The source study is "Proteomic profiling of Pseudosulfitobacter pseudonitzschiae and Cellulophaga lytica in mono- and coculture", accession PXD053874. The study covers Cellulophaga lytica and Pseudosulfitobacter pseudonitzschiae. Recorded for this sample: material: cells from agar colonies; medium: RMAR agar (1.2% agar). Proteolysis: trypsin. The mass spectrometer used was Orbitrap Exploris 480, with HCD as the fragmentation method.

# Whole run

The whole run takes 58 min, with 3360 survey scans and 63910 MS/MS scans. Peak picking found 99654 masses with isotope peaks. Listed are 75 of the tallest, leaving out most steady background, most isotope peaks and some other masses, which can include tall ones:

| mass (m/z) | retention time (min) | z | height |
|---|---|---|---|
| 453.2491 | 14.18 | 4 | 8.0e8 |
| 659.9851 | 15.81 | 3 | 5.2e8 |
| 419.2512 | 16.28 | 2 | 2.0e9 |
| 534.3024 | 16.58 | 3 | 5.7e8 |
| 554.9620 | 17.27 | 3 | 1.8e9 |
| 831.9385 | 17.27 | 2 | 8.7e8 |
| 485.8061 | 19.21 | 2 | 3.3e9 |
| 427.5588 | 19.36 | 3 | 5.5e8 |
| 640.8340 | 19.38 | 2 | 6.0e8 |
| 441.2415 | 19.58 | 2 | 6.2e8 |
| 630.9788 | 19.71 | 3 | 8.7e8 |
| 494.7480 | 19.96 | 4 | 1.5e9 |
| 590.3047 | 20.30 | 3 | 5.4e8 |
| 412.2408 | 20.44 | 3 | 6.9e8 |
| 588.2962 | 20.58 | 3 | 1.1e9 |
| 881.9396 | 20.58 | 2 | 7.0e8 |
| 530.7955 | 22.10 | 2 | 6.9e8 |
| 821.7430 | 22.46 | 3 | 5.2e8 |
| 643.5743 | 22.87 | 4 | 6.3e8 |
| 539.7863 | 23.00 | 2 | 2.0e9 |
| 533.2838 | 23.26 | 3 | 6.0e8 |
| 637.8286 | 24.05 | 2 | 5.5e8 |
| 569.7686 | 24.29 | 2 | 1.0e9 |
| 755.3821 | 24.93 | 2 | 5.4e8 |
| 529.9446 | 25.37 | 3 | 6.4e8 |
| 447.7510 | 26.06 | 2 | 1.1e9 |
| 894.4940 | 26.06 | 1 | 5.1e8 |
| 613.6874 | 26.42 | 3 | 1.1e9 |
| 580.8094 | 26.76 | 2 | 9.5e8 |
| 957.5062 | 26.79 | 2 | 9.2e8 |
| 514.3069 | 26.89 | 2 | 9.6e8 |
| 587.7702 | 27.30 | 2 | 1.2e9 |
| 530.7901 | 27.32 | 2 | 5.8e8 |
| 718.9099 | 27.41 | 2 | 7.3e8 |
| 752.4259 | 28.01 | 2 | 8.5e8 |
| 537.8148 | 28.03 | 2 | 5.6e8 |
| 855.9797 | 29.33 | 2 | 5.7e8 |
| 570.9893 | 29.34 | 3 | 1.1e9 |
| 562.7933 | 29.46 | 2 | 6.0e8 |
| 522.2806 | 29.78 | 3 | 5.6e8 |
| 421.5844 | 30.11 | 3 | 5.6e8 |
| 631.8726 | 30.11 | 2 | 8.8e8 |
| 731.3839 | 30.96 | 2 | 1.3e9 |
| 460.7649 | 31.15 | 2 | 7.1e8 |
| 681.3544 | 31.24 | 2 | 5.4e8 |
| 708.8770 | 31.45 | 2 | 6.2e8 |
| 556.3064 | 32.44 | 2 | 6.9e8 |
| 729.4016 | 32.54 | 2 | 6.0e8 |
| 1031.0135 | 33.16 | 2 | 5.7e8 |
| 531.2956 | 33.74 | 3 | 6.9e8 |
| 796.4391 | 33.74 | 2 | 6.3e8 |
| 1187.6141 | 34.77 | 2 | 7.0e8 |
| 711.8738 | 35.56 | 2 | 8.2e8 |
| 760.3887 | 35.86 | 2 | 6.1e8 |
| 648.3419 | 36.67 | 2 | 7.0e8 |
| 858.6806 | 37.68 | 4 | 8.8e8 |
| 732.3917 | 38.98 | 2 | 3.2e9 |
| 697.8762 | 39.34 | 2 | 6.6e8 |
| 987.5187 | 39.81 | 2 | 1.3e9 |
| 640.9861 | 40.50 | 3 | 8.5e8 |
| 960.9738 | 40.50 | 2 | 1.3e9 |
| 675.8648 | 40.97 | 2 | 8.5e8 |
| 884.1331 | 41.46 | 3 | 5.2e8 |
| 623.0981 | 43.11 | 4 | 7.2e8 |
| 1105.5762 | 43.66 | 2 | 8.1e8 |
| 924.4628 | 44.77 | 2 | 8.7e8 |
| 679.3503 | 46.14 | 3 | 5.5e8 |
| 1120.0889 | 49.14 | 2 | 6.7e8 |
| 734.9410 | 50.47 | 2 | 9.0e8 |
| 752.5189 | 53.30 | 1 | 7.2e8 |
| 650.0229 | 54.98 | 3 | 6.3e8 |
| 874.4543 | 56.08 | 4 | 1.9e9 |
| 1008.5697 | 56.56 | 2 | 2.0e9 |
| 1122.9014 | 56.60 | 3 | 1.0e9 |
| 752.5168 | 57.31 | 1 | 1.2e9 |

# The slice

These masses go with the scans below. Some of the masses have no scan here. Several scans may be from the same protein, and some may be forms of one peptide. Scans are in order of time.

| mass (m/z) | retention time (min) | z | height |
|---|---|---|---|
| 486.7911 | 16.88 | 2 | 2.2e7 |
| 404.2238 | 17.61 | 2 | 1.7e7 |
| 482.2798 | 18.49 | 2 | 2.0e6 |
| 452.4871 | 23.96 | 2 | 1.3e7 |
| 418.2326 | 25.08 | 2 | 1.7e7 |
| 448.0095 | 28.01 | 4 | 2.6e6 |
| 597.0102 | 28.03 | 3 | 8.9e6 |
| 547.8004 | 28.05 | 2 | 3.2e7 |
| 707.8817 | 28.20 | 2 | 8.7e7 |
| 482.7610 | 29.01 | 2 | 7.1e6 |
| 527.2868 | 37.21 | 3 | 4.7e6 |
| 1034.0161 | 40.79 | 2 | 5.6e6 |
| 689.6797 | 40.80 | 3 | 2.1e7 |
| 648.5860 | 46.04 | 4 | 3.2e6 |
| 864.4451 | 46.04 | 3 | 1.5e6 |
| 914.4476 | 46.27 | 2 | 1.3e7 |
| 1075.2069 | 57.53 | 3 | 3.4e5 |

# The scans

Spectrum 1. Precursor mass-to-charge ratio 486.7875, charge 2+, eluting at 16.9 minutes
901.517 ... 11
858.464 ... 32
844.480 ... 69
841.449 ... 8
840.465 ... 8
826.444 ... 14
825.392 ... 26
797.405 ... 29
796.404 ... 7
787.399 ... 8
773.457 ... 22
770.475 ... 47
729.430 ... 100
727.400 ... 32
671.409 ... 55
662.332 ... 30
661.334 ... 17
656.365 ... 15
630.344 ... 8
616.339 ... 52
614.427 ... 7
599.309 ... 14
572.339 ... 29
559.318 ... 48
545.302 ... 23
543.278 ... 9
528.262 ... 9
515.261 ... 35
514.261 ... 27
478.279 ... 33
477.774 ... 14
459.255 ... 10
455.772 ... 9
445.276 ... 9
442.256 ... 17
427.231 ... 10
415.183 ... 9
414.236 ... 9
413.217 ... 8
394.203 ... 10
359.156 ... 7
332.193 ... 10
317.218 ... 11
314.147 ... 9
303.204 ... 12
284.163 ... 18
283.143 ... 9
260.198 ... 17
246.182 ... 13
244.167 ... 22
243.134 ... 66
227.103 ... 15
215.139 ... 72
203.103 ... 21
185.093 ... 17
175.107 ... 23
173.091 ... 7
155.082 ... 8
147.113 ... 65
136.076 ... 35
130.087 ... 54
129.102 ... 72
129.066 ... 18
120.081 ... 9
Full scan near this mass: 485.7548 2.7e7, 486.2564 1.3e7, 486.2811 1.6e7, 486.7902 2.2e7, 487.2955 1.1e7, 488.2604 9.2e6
Annotation:
mz,ion
147.113,y(1)+
246.182,y(2)+
317.218,y(3)+
614.427,y(6)+
844.480,y(8)+
359.156,b(3)+
543.278,b(5)+
656.365,b(6)+
727.400,b(7)+
129.102,y(1)-H2O+
130.087,y(1)-NH3+
227.103,b(2)-NH3+
478.279,parent-NH3++
415.183,int DDIA
Peptide: KDDIALAVK
Est. probability: 0.90
From: Band 7 protein (Celly_1324, F0RHB0)
Probable second peptide in the scan: AGATINLNAK, charge 2, m/z 486.78; its peaks: b(2)+ 129.066, y(3)+ 332.193, b(5)+ 414.236, y(4)+ 445.276, y(5)+ 559.318, y(7)+ 773.457, b(9)+ 826.444, y(9)+ 901.517

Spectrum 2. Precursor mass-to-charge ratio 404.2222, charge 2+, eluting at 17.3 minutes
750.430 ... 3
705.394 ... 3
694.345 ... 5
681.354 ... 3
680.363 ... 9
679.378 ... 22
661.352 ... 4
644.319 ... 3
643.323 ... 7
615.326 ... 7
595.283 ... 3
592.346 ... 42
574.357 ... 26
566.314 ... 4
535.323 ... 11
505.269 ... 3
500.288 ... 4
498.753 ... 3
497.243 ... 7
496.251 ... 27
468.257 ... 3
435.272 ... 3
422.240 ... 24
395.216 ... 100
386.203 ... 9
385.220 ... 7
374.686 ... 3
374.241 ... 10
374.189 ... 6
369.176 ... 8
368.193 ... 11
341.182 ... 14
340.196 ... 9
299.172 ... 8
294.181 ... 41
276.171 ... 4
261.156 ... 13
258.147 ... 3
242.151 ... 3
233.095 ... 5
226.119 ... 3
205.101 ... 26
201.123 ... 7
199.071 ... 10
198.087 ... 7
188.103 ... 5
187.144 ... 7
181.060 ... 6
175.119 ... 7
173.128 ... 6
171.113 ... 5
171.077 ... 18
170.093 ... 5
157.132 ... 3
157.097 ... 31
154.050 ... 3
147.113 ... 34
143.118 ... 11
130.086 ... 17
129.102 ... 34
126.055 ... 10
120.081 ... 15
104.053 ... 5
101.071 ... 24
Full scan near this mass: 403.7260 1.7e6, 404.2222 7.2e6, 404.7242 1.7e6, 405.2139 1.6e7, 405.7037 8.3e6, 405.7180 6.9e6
Annotation:
mz,ion
147.113,y(1)+
294.181,y(2)+
422.240,y(3)+
535.323,y(4)+
592.346,y(5)+
679.378,y(6)+
340.196,y(6)++
386.203,b(4)+
129.102,y(1)-H2O+
130.086,y(1)-NH3+
276.171,y(2)-H2O+
198.087,b(2)-H2O+
199.071,b(2)-NH3+
368.193,b(4)-H2O+
369.176,b(4)-NH3+
496.251,b(5)-H2O+
643.323,b(6)-H2O+
101.071,a(1)+
188.103,a(2)+
395.216,parent-H2O++
143.118,int GL-CO
171.113,int GL
242.151,int LQ
258.147,int SGL
299.172,int GLQ
120.081,immonium F
Peptide: QSGLQFK
Est. probability: 0.99
From: Band 7 protein (Celly_1324, F0RHB0)

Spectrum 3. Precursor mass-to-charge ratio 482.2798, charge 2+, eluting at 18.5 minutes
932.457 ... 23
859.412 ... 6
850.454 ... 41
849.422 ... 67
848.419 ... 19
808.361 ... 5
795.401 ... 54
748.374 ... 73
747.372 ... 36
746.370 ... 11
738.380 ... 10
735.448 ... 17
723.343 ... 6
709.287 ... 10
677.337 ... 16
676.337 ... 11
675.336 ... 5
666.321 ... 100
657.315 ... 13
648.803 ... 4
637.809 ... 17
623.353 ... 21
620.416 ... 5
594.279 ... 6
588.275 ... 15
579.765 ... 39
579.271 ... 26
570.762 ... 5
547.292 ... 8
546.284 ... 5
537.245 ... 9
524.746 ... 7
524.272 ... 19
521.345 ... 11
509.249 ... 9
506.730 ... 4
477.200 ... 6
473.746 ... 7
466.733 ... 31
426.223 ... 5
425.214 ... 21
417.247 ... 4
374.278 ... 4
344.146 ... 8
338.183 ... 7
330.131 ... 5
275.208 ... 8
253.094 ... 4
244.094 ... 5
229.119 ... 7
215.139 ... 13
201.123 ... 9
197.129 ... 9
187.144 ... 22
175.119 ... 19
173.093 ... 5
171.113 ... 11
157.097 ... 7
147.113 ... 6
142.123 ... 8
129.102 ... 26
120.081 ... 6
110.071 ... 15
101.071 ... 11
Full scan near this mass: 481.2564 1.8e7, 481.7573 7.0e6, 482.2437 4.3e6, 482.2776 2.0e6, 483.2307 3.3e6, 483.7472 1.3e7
Annotation:
mz,ion
147.113,y(1)+
275.208,y(2)+
374.278,y(3)+
521.345,y(4)+
620.416,y(5)+
735.448,y(6)+
229.119,b(2)+
344.146,b(3)+
129.102,y(1)-H2O+
201.123,a(2)+
120.081,immonium F
Peptide: LDDVFVKK
Est. probability: 0.90
From: Band 7 protein (Celly_1324, F0RHB0)
Probable second peptide in the scan: IGVQDHGDVVSYR, charge 3, m/z 482.24; its peaks: b(2)+ 171.113, y(1)+ 175.119, y(2)+ 338.183, y(3)+ 425.214, y(5)+ 623.353, y(6)+ 738.380, y(7)+ 795.401, y(8)+ 932.457

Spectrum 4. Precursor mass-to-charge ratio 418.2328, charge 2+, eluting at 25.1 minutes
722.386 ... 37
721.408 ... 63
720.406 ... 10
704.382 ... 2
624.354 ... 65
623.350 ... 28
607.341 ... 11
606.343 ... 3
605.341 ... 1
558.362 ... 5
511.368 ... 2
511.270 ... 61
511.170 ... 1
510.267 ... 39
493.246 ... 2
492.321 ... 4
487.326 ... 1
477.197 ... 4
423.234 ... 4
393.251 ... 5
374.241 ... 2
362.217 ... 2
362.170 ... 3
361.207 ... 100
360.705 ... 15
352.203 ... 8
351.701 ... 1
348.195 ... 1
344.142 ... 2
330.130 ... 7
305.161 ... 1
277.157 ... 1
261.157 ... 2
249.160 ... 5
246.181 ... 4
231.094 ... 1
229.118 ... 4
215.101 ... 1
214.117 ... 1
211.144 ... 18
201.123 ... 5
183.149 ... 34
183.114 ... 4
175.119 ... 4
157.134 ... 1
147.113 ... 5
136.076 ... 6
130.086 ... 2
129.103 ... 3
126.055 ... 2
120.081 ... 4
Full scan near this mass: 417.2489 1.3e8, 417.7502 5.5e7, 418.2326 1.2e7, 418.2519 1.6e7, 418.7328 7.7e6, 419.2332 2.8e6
Compared with scan 3, this peptide measures about 128.09 Da lighter. Shared peaks include that scan's b(2)+, b(3)+ and y(1)+. Moved by the same mass: that scan's y(3)+ to 246.181 (y(2)+ here), y(4)+ to 393.251 (y(3)+ here), y(5)+ to 492.321 (y(4)+ here), y(6)+ to 607.341 (y(5)+ here).
Annotation:
mz,ion
147.113,y(1)+
246.181,y(2)+
393.251,y(3)+
492.321,y(4)+
607.341,y(5)+
229.118,b(2)+
344.142,b(3)+
129.103,y(1)-H2O+
130.086,y(1)-NH3+
201.123,a(2)+
120.081,immonium F
Peptide: LDDVFVK
Est. probability: 0.90
From: Band 7 protein (Celly_1324, F0RHB0)
Probable second peptide in the scan: IPLSTFR, charge 2, m/z 417.25; its peaks: y(1)+ 175.119, b(2)+ 211.144, y(3)+ 423.234, y(4)+ 510.267, y(5)+ 623.350, y(6)+ 720.406

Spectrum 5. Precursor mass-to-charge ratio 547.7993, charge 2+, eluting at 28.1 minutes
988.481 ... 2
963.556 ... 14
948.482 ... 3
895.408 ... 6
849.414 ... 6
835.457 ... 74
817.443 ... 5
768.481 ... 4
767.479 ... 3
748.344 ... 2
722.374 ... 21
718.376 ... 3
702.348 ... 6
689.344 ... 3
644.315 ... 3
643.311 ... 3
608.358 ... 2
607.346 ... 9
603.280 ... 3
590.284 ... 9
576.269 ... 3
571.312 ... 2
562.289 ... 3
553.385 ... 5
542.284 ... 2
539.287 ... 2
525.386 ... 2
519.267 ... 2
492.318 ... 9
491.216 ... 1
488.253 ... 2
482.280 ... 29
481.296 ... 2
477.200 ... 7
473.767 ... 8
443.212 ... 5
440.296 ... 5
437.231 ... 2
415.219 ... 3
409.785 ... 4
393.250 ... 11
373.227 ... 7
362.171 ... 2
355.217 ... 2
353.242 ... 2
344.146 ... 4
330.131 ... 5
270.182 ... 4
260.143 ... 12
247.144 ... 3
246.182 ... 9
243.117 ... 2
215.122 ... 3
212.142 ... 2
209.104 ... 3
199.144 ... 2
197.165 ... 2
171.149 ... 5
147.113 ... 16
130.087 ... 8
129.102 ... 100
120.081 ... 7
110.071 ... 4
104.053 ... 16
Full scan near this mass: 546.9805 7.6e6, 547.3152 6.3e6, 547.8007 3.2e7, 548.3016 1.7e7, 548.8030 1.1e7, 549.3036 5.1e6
Compared with scan 4, this peptide measures about 259.13 Da heavier. Recurring here: scan 4's y(1)+, y(2)+, y(3)+, y(4)+ and y(5)+. Moved by the same mass: scan 4's b(2)+ to 488.253 (b(4)+ here), b(3)+ to 603.280 (b(5)+ here).
Annotation:
mz,ion
147.113,y(1)+
246.182,y(2)+
393.250,y(3)+
492.318,y(4)+
607.346,y(5)+
722.374,y(6)+
835.457,y(7)+
963.556,y(8)+
482.280,y(8)++
260.143,b(2)+
373.227,b(3)+
488.253,b(4)+
603.280,b(5)+
702.348,b(6)+
849.414,b(7)+
948.482,b(8)+
129.102,y(1)-H2O+
130.087,y(1)-NH3+
817.443,y(7)-H2O+
473.767,y(8)-NH3++
243.117,b(2)-NH3+
355.217,b(3)-H2O+
539.287,parent-NH3++
247.144,int VF
330.131,int DDV
344.146,int LDD
362.171,int DVF
443.212,int LDDV
477.200,int DDVF
104.053,immonium M
120.081,immonium F
Peptide: MKLDDVFVK
Est. probability: 0.99
From: Band 7 protein (Celly_1324, F0RHB0)
Probable second peptide in the scan: RGLILVDTKYEFGK, charge 3, m/z 546.98; its peaks: b(4)+ 440.296, b(5)+ 553.385, y(5)+ 643.311, b(7)+ 767.479

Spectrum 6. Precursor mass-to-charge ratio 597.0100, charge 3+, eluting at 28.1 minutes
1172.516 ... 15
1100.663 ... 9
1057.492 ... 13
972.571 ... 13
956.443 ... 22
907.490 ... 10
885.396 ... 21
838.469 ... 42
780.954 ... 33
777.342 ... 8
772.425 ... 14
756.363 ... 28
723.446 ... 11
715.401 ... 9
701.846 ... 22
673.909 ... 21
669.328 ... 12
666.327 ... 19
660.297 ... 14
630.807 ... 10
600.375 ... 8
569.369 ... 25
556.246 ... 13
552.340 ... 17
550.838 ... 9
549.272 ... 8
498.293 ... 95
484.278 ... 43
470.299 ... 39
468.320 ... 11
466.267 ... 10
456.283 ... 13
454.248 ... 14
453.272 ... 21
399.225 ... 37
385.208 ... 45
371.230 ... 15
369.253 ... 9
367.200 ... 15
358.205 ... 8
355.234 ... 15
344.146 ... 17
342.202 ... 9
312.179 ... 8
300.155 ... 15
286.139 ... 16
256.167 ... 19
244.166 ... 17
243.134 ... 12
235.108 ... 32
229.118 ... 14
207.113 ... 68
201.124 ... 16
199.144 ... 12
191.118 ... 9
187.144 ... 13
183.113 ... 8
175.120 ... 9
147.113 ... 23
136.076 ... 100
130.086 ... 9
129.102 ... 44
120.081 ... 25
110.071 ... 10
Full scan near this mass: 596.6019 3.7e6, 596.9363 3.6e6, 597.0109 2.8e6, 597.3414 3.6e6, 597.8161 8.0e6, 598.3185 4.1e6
Relative to scan 3, this peptide measures about 825.46 Da heavier. Shared peaks include that scan's b(2)+, b(3)+ and y(1)+. Moved by the same mass: that scan's y(2)+ to 1100.663 (y(10)+ here).
Annotation:
mz,ion
147.113,y(1)+
972.571,y(9)+
1100.663,y(10)+
550.838,y(10)++
600.375,y(11)++
673.909,y(12)++
723.446,y(13)++
780.954,y(14)++
838.469,y(15)++
229.118,b(2)+
344.146,b(3)+
772.425,b(14)++
129.102,y(1)-H2O+
130.086,y(1)-NH3+
201.124,a(2)+
256.167,int ALA
300.155,int DIA
355.234,int ALAV
369.253,int IALA
120.081,immonium F
Peptide: LDDVFVKKDDIALAVK
Est. probability: 0.99
From: Band 7 protein (Celly_1324, F0RHB0)
Probable second peptide in the scan: AYYAFDTAESLDEHR, charge 3, m/z 596.60; its peaks: y(1)+ 175.120, b(2)+ 235.108, y(2)+ 312.179, y(4)+ 556.246, y(5)+ 669.328, y(6)+ 756.363, y(8)+ 956.443, y(9)+ 1057.492, y(10)+ 1172.516

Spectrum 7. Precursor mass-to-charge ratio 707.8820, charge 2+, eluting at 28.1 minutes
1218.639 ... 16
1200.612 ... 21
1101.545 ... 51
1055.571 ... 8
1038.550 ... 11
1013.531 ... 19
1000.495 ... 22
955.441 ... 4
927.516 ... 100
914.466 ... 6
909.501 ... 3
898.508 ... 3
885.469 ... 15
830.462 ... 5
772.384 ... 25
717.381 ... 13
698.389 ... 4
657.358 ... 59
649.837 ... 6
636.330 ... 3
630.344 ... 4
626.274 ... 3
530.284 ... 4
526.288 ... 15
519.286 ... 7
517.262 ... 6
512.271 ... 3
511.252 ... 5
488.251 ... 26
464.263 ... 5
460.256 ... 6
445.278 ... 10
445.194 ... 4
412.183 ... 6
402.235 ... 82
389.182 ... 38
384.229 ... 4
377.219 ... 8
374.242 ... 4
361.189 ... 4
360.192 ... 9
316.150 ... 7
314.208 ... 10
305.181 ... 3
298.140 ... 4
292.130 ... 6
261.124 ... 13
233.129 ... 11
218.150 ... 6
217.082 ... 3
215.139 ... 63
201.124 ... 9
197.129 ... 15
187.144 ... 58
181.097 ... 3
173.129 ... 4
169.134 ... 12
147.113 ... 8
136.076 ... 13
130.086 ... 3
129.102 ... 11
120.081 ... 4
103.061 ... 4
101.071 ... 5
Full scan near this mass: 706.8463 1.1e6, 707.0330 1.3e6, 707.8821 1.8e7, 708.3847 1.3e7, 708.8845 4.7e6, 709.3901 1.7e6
Annotation:
mz,ion
147.113,y(1)+
374.242,y(3)+
445.278,y(4)+
657.358,y(6)+
772.384,y(7)+
885.469,y(8)+
1000.495,y(9)+
1101.545,y(10)+
1200.612,y(11)+
215.139,b(2)+
314.208,b(3)+
530.284,b(5)+
129.102,y(1)-H2O+
130.086,y(1)-NH3+
197.129,b(2)-H2O+
512.271,b(5)-H2O+
187.144,a(2)+
173.129,int VT-CO
201.124,int VT
217.082,int TD
298.140,int VTD-H2O
316.150,int VTD
412.183,int PDAQ
445.194,int TDID
511.252,int PDAQV
101.071,immonium Q
Peptide: TLVTDIDPDAQVK
Est. probability: 0.90
From: Band 7 protein (Celly_1324, F0RHB0)

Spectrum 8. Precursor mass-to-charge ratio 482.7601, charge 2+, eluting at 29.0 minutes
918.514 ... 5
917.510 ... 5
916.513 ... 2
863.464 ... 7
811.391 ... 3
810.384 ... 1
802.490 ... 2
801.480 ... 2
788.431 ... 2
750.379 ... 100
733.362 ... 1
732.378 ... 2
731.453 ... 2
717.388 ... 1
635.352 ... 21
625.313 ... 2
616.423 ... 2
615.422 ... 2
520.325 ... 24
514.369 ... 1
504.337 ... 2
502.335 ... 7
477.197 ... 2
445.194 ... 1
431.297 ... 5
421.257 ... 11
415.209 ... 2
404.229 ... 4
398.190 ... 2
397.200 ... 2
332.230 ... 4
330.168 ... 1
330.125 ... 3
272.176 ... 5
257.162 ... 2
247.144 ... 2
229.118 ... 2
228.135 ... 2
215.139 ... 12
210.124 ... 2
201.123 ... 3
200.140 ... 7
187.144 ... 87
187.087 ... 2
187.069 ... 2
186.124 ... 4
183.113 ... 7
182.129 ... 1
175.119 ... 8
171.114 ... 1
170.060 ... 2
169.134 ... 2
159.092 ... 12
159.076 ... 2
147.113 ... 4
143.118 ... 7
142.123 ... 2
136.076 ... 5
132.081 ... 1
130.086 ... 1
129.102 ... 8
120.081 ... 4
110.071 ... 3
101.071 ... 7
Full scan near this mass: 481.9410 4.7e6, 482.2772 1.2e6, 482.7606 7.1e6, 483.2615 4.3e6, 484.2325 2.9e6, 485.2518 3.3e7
Annotation:
mz,ion
175.119,y(1)+
421.257,y(3)+
520.325,y(4)+
635.352,y(5)+
750.379,y(6)+
863.464,y(7)+
215.139,b(2)+
330.168,b(3)+
445.194,b(4)+
257.162,y(2)-NH3+
404.229,y(3)-NH3+
187.144,a(2)+
201.123,int LD-CO
229.118,int LD
247.144,int VF
477.197,int DDVF
120.081,immonium F
Peptide: TLDDVFVR
Est. probability: 0.99
From: Band 7 protein (Celly_1324, F0RHB0)
Probable second peptide in the scan: QVWIDADLAVGKK, charge 3, m/z 481.61; its peaks: y(1)+ 147.113, b(2)+ 228.135, y(3)+ 332.230, y(4)+ 431.297, y(5)+ 502.335, y(6)+ 615.422, y(8)+ 801.480, y(9)+ 916.513

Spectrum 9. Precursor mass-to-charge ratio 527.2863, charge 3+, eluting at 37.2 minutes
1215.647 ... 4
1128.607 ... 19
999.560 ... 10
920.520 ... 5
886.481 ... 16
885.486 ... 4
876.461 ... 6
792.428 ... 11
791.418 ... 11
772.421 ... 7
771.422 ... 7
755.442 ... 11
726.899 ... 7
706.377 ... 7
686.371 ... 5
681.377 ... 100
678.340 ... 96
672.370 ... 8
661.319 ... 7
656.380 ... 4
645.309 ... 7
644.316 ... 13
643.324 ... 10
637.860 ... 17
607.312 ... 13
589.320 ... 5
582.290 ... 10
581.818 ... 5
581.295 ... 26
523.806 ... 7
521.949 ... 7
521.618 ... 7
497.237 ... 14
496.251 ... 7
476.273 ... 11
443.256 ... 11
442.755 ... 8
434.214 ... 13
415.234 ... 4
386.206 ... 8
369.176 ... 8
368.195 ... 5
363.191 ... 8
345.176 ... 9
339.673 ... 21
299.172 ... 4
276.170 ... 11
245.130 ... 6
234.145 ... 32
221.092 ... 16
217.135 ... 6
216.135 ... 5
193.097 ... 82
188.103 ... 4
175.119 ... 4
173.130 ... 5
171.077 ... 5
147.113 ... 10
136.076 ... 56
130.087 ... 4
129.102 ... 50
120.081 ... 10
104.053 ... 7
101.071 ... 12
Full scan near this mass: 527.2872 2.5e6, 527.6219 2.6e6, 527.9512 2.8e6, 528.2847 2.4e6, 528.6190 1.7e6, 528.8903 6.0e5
Annotation:
mz,ion
175.119,y(1)+
434.214,y(3)+
581.295,y(4)+
678.340,y(5)+
339.673,y(5)++
791.418,y(6)+
386.206,b(4)+
661.319,b(6)+
999.560,b(9)+
589.320,y(9)-NH3++
368.195,b(4)-H2O+
369.176,b(4)-NH3+
496.251,b(5)-H2O+
497.237,b(5)-NH3+
643.324,b(6)-H2O+
644.316,b(6)-NH3+
771.422,b(7)-H2O+
885.486,b(8)-NH3+
442.755,b(8)-H2O++
1128.607,b(10)-H2O+
101.071,a(1)+
188.103,a(2)+
521.618,parent-NH3+++
299.172,int GLQ
104.053,immonium M
120.081,immonium F
521.949,parent-NH3+++ isotope
Peptide: QSGLQFKIPFMQR
Est. probability: 0.99
From: Band 7 protein (Celly_1324, F0RHB0)

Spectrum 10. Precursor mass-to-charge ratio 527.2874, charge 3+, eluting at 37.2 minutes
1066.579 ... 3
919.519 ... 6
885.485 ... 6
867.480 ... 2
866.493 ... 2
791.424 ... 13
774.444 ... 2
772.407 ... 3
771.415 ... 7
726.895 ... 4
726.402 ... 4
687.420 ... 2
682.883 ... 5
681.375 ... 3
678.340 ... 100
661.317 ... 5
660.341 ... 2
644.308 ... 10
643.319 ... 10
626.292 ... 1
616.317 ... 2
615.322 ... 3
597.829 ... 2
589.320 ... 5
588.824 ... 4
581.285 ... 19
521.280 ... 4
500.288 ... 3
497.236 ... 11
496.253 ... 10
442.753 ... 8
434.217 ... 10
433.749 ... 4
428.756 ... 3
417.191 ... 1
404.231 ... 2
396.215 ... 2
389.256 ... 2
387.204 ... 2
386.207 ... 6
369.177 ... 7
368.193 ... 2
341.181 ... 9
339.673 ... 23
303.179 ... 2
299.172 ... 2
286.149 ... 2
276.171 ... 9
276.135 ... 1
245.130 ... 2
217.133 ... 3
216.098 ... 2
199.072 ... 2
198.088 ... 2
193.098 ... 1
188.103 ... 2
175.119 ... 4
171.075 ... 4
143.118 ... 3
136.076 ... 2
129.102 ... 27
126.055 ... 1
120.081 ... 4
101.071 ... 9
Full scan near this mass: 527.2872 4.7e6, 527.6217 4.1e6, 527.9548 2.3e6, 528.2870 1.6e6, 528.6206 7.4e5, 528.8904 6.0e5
Same precursor as scan 9 and at about the same time. Recurring here: scan 9's b(4)+, y(1)+, y(3)+, y(4)+, y(5)+, y(5)++ and y(6)+.
Annotation:
mz,ion
175.119,y(1)+
303.179,y(2)+
434.217,y(3)+
581.285,y(4)+
678.340,y(5)+
339.673,y(5)++
791.424,y(6)+
396.215,y(6)++
919.519,y(7)+
1066.579,y(8)+
597.829,y(9)++
682.883,y(11)++
726.402,y(12)++
216.098,b(2)+
386.207,b(4)+
500.288,b(9)++
286.149,y(2)-NH3+
417.191,y(3)-NH3+
661.317,y(5)-NH3+
589.320,y(9)-NH3++
198.088,b(2)-H2O+
199.072,b(2)-NH3+
368.193,b(4)-H2O+
369.177,b(4)-NH3+
496.253,b(5)-H2O+
497.236,b(5)-NH3+
643.319,b(6)-H2O+
644.308,b(6)-NH3+
771.415,b(7)-H2O+
772.407,b(7)-NH3+
885.485,b(8)-NH3+
442.753,b(8)-H2O++
101.071,a(1)+
188.103,a(2)+
521.280,parent-H2O+++
217.133,int PF-CO
245.130,int PF
276.135,int QF
276.171,int FK
299.172,int GLQ
389.256,int FKI
404.231,int QFK
120.081,immonium F
Peptide: QSGLQFKIPFMQR
Est. probability: 0.99
From: Band 7 protein (Celly_1324, F0RHB0)

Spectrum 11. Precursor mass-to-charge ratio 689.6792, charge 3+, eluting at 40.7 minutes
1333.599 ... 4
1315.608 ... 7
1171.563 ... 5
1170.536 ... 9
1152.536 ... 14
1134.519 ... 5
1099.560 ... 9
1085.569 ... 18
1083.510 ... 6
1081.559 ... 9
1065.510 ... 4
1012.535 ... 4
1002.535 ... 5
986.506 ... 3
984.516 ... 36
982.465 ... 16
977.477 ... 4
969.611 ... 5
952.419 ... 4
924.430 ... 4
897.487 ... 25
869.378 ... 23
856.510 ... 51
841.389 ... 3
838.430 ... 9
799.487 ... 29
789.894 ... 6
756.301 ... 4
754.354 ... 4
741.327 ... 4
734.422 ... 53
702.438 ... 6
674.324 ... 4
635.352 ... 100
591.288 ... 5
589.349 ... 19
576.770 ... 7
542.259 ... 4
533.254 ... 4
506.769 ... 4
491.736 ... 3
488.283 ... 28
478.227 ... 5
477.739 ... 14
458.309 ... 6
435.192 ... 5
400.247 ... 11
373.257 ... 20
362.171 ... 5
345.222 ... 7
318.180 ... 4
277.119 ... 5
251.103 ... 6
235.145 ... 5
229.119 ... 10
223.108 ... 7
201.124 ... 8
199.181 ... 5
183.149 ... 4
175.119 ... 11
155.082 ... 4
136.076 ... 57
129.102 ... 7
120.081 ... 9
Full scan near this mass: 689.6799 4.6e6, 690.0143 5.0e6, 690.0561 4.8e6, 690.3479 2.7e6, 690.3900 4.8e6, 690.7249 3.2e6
Annotation:
mz,ion
175.119,y(1)+
373.257,y(3)+
488.283,y(4)+
635.352,y(5)+
318.180,y(5)++
734.422,y(6)+
897.487,y(7)+
984.516,y(8)+
1085.569,y(9)+
789.894,y(13)++
838.430,y(14)++
977.477,y(16)++
229.119,b(2)+
741.327,b(6)+
869.378,b(7)+
435.192,b(7)++
982.465,b(8)+
491.736,b(8)++
1083.510,b(9)+
542.259,b(9)++
1170.536,b(10)+
1333.599,b(11)+
1065.510,b(9)-H2O+
533.254,b(9)-H2O++
1152.536,b(10)-H2O+
576.770,b(10)-H2O++
1315.608,b(11)-H2O+
201.124,a(2)+
841.389,a(7)+
223.108,int SY-CO
251.103,int SY
362.171,int VFD
591.288,int PHDQI
120.081,immonium F
136.076,immonium Y
Peptide: LDYPHDQITSYVFDVVR
Est. probability: 0.99
From: Band 7 protein (Celly_1324, F0RHB0)
Probable second peptide in the scan: LLKELNDADSIGPIMLGLR, charge 3, m/z 690.06; its peaks: y(3)+ 345.222, y(4)+ 458.309, y(5)+ 589.349, y(6)+ 702.438, y(7)+ 799.487, y(8)+ 856.510, b(9)+ 1012.535, b(10)+ 1099.560

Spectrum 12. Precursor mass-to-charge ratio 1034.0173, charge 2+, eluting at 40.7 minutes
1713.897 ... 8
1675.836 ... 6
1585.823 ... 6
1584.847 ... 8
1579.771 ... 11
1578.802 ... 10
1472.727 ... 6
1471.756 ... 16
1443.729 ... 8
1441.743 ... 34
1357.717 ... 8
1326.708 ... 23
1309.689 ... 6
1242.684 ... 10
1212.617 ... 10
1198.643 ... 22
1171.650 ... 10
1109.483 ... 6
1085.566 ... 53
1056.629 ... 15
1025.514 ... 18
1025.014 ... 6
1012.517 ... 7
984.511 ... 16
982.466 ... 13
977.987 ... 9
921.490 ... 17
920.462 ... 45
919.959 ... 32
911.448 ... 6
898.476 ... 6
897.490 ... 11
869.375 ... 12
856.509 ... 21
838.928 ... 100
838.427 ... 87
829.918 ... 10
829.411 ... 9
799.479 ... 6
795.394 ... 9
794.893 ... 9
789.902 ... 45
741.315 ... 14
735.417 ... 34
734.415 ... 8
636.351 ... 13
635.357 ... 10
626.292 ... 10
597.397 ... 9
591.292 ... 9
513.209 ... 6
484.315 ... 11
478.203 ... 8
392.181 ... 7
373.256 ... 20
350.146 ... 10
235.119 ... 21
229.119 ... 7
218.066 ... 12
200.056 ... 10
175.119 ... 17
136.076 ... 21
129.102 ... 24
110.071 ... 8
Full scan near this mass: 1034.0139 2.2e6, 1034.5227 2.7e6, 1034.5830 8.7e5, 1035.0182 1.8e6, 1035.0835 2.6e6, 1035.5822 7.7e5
The same neutral mass as scan 11, at another charge and at about the same time. Shared peaks include that scan's y(3)+, y(5)+, y(6)+, y(7)+, y(8)+, y(9)+, y(13)++ and y(14)++.
Annotation:
mz,ion
175.119,y(1)+
373.256,y(3)+
635.357,y(5)+
734.415,y(6)+
897.490,y(7)+
984.511,y(8)+
1085.566,y(9)+
1198.643,y(10)+
1326.708,y(11)+
1441.743,y(12)+
1578.802,y(13)+
789.902,y(13)++
1675.836,y(14)+
838.427,y(14)++
919.959,y(15)++
229.119,b(2)+
392.181,b(3)+
626.292,b(5)+
741.315,b(6)+
869.375,b(7)+
982.466,b(8)+
1579.771,b(13)+
1309.689,y(11)-NH3+
829.411,y(14)-H2O++
829.918,y(14)-NH3++
911.448,y(15)-NH3++
1025.014,parent-H2O++
1025.514,parent-NH3++
235.119,int PH
350.146,int PHD
478.203,int PHDQ
513.209,int DYPH
591.292,int PHDQI
110.071,immonium H
136.076,immonium Y
838.928,y(14)++ isotope
920.462,y(15)++ isotope
Peptide: LDYPHDQITSYVFDVVR
Est. probability: 0.99
From: Band 7 protein (Celly_1324, F0RHB0)
Probable second peptide in the scan: LLKELNDADSIGPIMLGLR, charge 2, m/z 1034.58; its peaks: b(4)+ 484.315, b(5)+ 597.397, y(8)+ 856.509, y(10)+ 1056.629, y(11)+ 1171.650, y(12)+ 1242.684, y(13)+ 1357.717, y(14)+ 1471.756, y(15)+ 1584.847, y(16)+ 1713.897

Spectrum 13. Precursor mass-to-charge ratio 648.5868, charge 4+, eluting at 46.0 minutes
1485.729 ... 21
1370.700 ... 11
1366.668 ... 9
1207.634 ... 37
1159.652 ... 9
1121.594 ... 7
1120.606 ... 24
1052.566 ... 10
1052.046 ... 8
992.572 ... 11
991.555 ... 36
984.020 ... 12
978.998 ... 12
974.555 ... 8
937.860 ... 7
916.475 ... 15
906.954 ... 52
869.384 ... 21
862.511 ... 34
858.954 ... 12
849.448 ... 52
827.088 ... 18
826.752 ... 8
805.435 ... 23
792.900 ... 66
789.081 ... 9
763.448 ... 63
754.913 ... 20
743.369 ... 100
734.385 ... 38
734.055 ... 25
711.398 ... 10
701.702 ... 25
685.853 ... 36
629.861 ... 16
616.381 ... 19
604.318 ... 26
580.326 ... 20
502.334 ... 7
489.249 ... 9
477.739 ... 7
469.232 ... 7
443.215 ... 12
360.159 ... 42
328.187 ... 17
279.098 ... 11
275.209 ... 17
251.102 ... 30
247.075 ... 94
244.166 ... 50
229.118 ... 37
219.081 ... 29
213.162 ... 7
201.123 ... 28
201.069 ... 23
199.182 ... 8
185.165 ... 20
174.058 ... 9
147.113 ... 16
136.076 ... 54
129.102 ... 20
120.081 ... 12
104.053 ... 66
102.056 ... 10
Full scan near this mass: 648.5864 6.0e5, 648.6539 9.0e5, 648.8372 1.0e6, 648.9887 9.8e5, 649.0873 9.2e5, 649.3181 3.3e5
Against scan 12, this peptide measures about 524.30 Da heavier. Recurring here: scan 12's b(2)+ and b(7)+. Moved by the same mass, divided by the ion's charge: scan 12's y(5)+ to 1159.652 (y(10)+ here), y(13)++ to 1052.046 (y(18)++ here).
Annotation:
mz,ion
147.113,y(1)+
244.166,y(2)+
1159.652,y(10)+
580.326,y(10)++
629.861,y(11)++
711.398,y(12)++
754.913,y(13)++
805.435,y(14)++
1052.046,y(18)++
701.702,y(18)+++
734.055,y(19)+++
826.752,y(21)+++
229.118,b(2)+
869.384,b(7)+
129.102,y(1)-H2O+
201.123,a(2)+
102.056,immonium E
120.081,immonium F
136.076,immonium Y
734.385,y(19)+++ isotope
827.088,y(21)+++ isotope
Peptide: LDYPHDQITSYVFDVVRAEVPK
Est. probability: 0.99
From: Band 7 protein (Celly_1324, F0RHB0)
Probable second peptide in the scan: MDLVDYSEEVFNNIKK, charge 3, m/z 648.65; its peaks: b(2)+ 247.075, y(2)+ 275.209, b(3)+ 360.159, y(4)+ 502.334, y(5)+ 616.381, y(6)+ 763.448, y(7)+ 862.511, y(8)+ 991.555, y(9)+ 1120.606, y(10)+ 1207.634, y(11)+ 1370.700, y(12)+ 1485.729

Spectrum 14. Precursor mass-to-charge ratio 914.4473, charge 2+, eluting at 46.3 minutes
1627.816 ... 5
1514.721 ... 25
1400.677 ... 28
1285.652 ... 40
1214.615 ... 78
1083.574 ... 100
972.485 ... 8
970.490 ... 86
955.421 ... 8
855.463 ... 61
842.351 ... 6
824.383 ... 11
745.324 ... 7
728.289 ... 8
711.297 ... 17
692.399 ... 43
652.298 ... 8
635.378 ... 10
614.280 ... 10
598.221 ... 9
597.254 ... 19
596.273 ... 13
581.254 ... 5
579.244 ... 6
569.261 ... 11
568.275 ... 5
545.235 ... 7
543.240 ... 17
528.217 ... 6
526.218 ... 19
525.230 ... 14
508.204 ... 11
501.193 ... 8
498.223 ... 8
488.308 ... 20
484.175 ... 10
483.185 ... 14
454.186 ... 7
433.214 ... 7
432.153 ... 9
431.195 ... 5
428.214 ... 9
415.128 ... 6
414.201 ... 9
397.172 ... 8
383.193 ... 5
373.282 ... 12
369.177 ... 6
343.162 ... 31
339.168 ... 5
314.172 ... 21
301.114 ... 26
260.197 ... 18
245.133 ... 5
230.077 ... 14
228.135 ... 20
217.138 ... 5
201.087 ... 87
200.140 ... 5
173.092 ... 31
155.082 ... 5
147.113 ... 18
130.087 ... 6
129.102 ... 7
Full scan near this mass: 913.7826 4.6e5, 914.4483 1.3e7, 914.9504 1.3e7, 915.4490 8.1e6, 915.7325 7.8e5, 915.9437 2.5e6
Annotation:
mz,ion
147.113,y(1)+
260.197,y(2)+
373.282,y(3)+
488.308,y(4)+
635.378,y(5)+
692.399,y(6)+
855.463,y(7)+
970.490,y(8)+
1083.574,y(9)+
1214.615,y(10)+
1285.652,y(11)+
1400.677,y(12)+
1514.721,y(13)+
1627.816,y(14)+
201.087,b(2)+
314.172,b(3)+
428.214,b(4)+
543.240,b(5)+
614.280,b(6)+
745.324,b(7)+
129.102,y(1)-H2O+
130.087,y(1)-NH3+
525.230,b(5)-H2O+
526.218,b(5)-NH3+
596.273,b(6)-H2O+
597.254,b(6)-NH3+
728.289,b(7)-NH3+
955.421,b(9)-H2O+
173.092,a(2)+
200.140,int LN-CO
217.138,int ML-CO
228.135,int LN
230.077,int ND
245.133,int ML
301.114,int NDA
343.162,int LND
414.201,int LNDA
431.195,int DAML
432.153,int NDAM
483.185,int DYGF
Peptide: AELNDAMLDYGFDIIK
Est. probability: 0.99
From: Band 7 protein (Celly_1324, F0RHB0)

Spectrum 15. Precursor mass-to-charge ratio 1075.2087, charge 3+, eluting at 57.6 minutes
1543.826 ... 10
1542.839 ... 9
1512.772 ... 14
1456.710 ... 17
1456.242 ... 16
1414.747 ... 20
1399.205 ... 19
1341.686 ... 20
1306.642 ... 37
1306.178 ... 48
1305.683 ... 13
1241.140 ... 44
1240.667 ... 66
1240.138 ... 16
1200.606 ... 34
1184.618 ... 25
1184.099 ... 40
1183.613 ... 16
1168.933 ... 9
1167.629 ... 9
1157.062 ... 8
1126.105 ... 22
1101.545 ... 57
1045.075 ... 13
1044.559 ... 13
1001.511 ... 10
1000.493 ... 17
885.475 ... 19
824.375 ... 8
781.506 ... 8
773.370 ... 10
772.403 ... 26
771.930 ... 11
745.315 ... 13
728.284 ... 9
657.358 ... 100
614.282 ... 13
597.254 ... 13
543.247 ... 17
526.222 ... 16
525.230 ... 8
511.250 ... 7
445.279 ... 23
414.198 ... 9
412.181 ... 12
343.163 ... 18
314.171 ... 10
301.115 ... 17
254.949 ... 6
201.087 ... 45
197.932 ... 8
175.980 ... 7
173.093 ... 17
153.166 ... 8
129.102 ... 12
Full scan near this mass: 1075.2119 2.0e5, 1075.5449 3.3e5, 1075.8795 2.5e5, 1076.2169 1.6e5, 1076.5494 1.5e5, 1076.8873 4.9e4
Relative to scan 14, this peptide measures about 1395.72 Da heavier. Recurring here: scan 14's b(2)+, b(3)+, b(5)+, b(6)+ and b(7)+. Shifted by that mass: scan 14's y(1)+ to 1542.839 (y(14)+ here).
Annotation:
mz,ion
445.279,y(4)+
657.358,y(6)+
885.475,y(8)+
1000.493,y(9)+
1101.545,y(10)+
1200.606,y(11)+
1414.747,y(13)+
1542.839,y(14)+
771.930,y(14)++
1044.559,y(19)++
1126.105,y(20)++
1183.613,y(21)++
1240.138,y(22)++
1305.683,y(23)++
201.087,b(2)+
314.171,b(3)+
543.247,b(5)+
614.282,b(6)+
745.315,b(7)+
129.102,y(1)-H2O+
525.230,b(5)-H2O+
526.222,b(5)-NH3+
597.254,b(6)-NH3+
728.284,b(7)-NH3+
173.093,a(2)+
301.115,int NDA
343.163,int LND
412.181,int PDAQ
414.198,int LNDA
511.250,int PDAQV
Peptide: AELNDAMLDYGFDIIKTLVTDIDPDAQVK
Est. probability: 0.99
From: Band 7 protein (Celly_1324, F0RHB0)

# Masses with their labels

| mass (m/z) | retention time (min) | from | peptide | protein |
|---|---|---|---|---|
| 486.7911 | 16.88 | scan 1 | KDDIALAVK | Band 7 protein (F0RHB0) |
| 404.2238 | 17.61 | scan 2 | QSGLQFK | Band 7 protein (F0RHB0) |
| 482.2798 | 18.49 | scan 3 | LDDVFVKK | Band 7 protein (F0RHB0) |
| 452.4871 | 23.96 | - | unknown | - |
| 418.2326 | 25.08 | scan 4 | LDDVFVK | Band 7 protein (F0RHB0) |
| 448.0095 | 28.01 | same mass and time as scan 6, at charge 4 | LDDVFVKKDDIALAVK | Band 7 protein (F0RHB0) |
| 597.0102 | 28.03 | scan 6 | LDDVFVKKDDIALAVK | Band 7 protein (F0RHB0) |
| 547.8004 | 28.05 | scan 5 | MKLDDVFVK | Band 7 protein (F0RHB0) |
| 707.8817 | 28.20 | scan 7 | TLVTDIDPDAQVK | Band 7 protein (F0RHB0) |
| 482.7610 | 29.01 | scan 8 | TLDDVFVR | Band 7 protein (F0RHB0) |
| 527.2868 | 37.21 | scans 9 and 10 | QSGLQFKIPFMQR | Band 7 protein (F0RHB0) |
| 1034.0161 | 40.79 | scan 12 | LDYPHDQITSYVFDVVR | Band 7 protein (F0RHB0) |
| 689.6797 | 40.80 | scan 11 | LDYPHDQITSYVFDVVR | Band 7 protein (F0RHB0) |
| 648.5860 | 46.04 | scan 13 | LDYPHDQITSYVFDVVRAEVPK | Band 7 protein (F0RHB0) |
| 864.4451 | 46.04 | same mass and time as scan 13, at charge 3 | LDYPHDQITSYVFDVVRAEVPK | Band 7 protein (F0RHB0) |
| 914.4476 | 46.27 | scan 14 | AELNDAMLDYGFDIIK | Band 7 protein (F0RHB0) |
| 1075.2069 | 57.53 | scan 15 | AELNDAMLDYGFDIIKTLVTDIDPDAQVK | Band 7 protein (F0RHB0) |

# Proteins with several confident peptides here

- Scans 1, 2, 3, 4, 5, 6, 7, 8, 9, 10, 11, 12, 13, 14 and 15: 13 peptides of Band 7 protein (Celly_1324, F0RHB0). These scans cover residues 43-55, 75-82 and 103-171 of its 319 residues.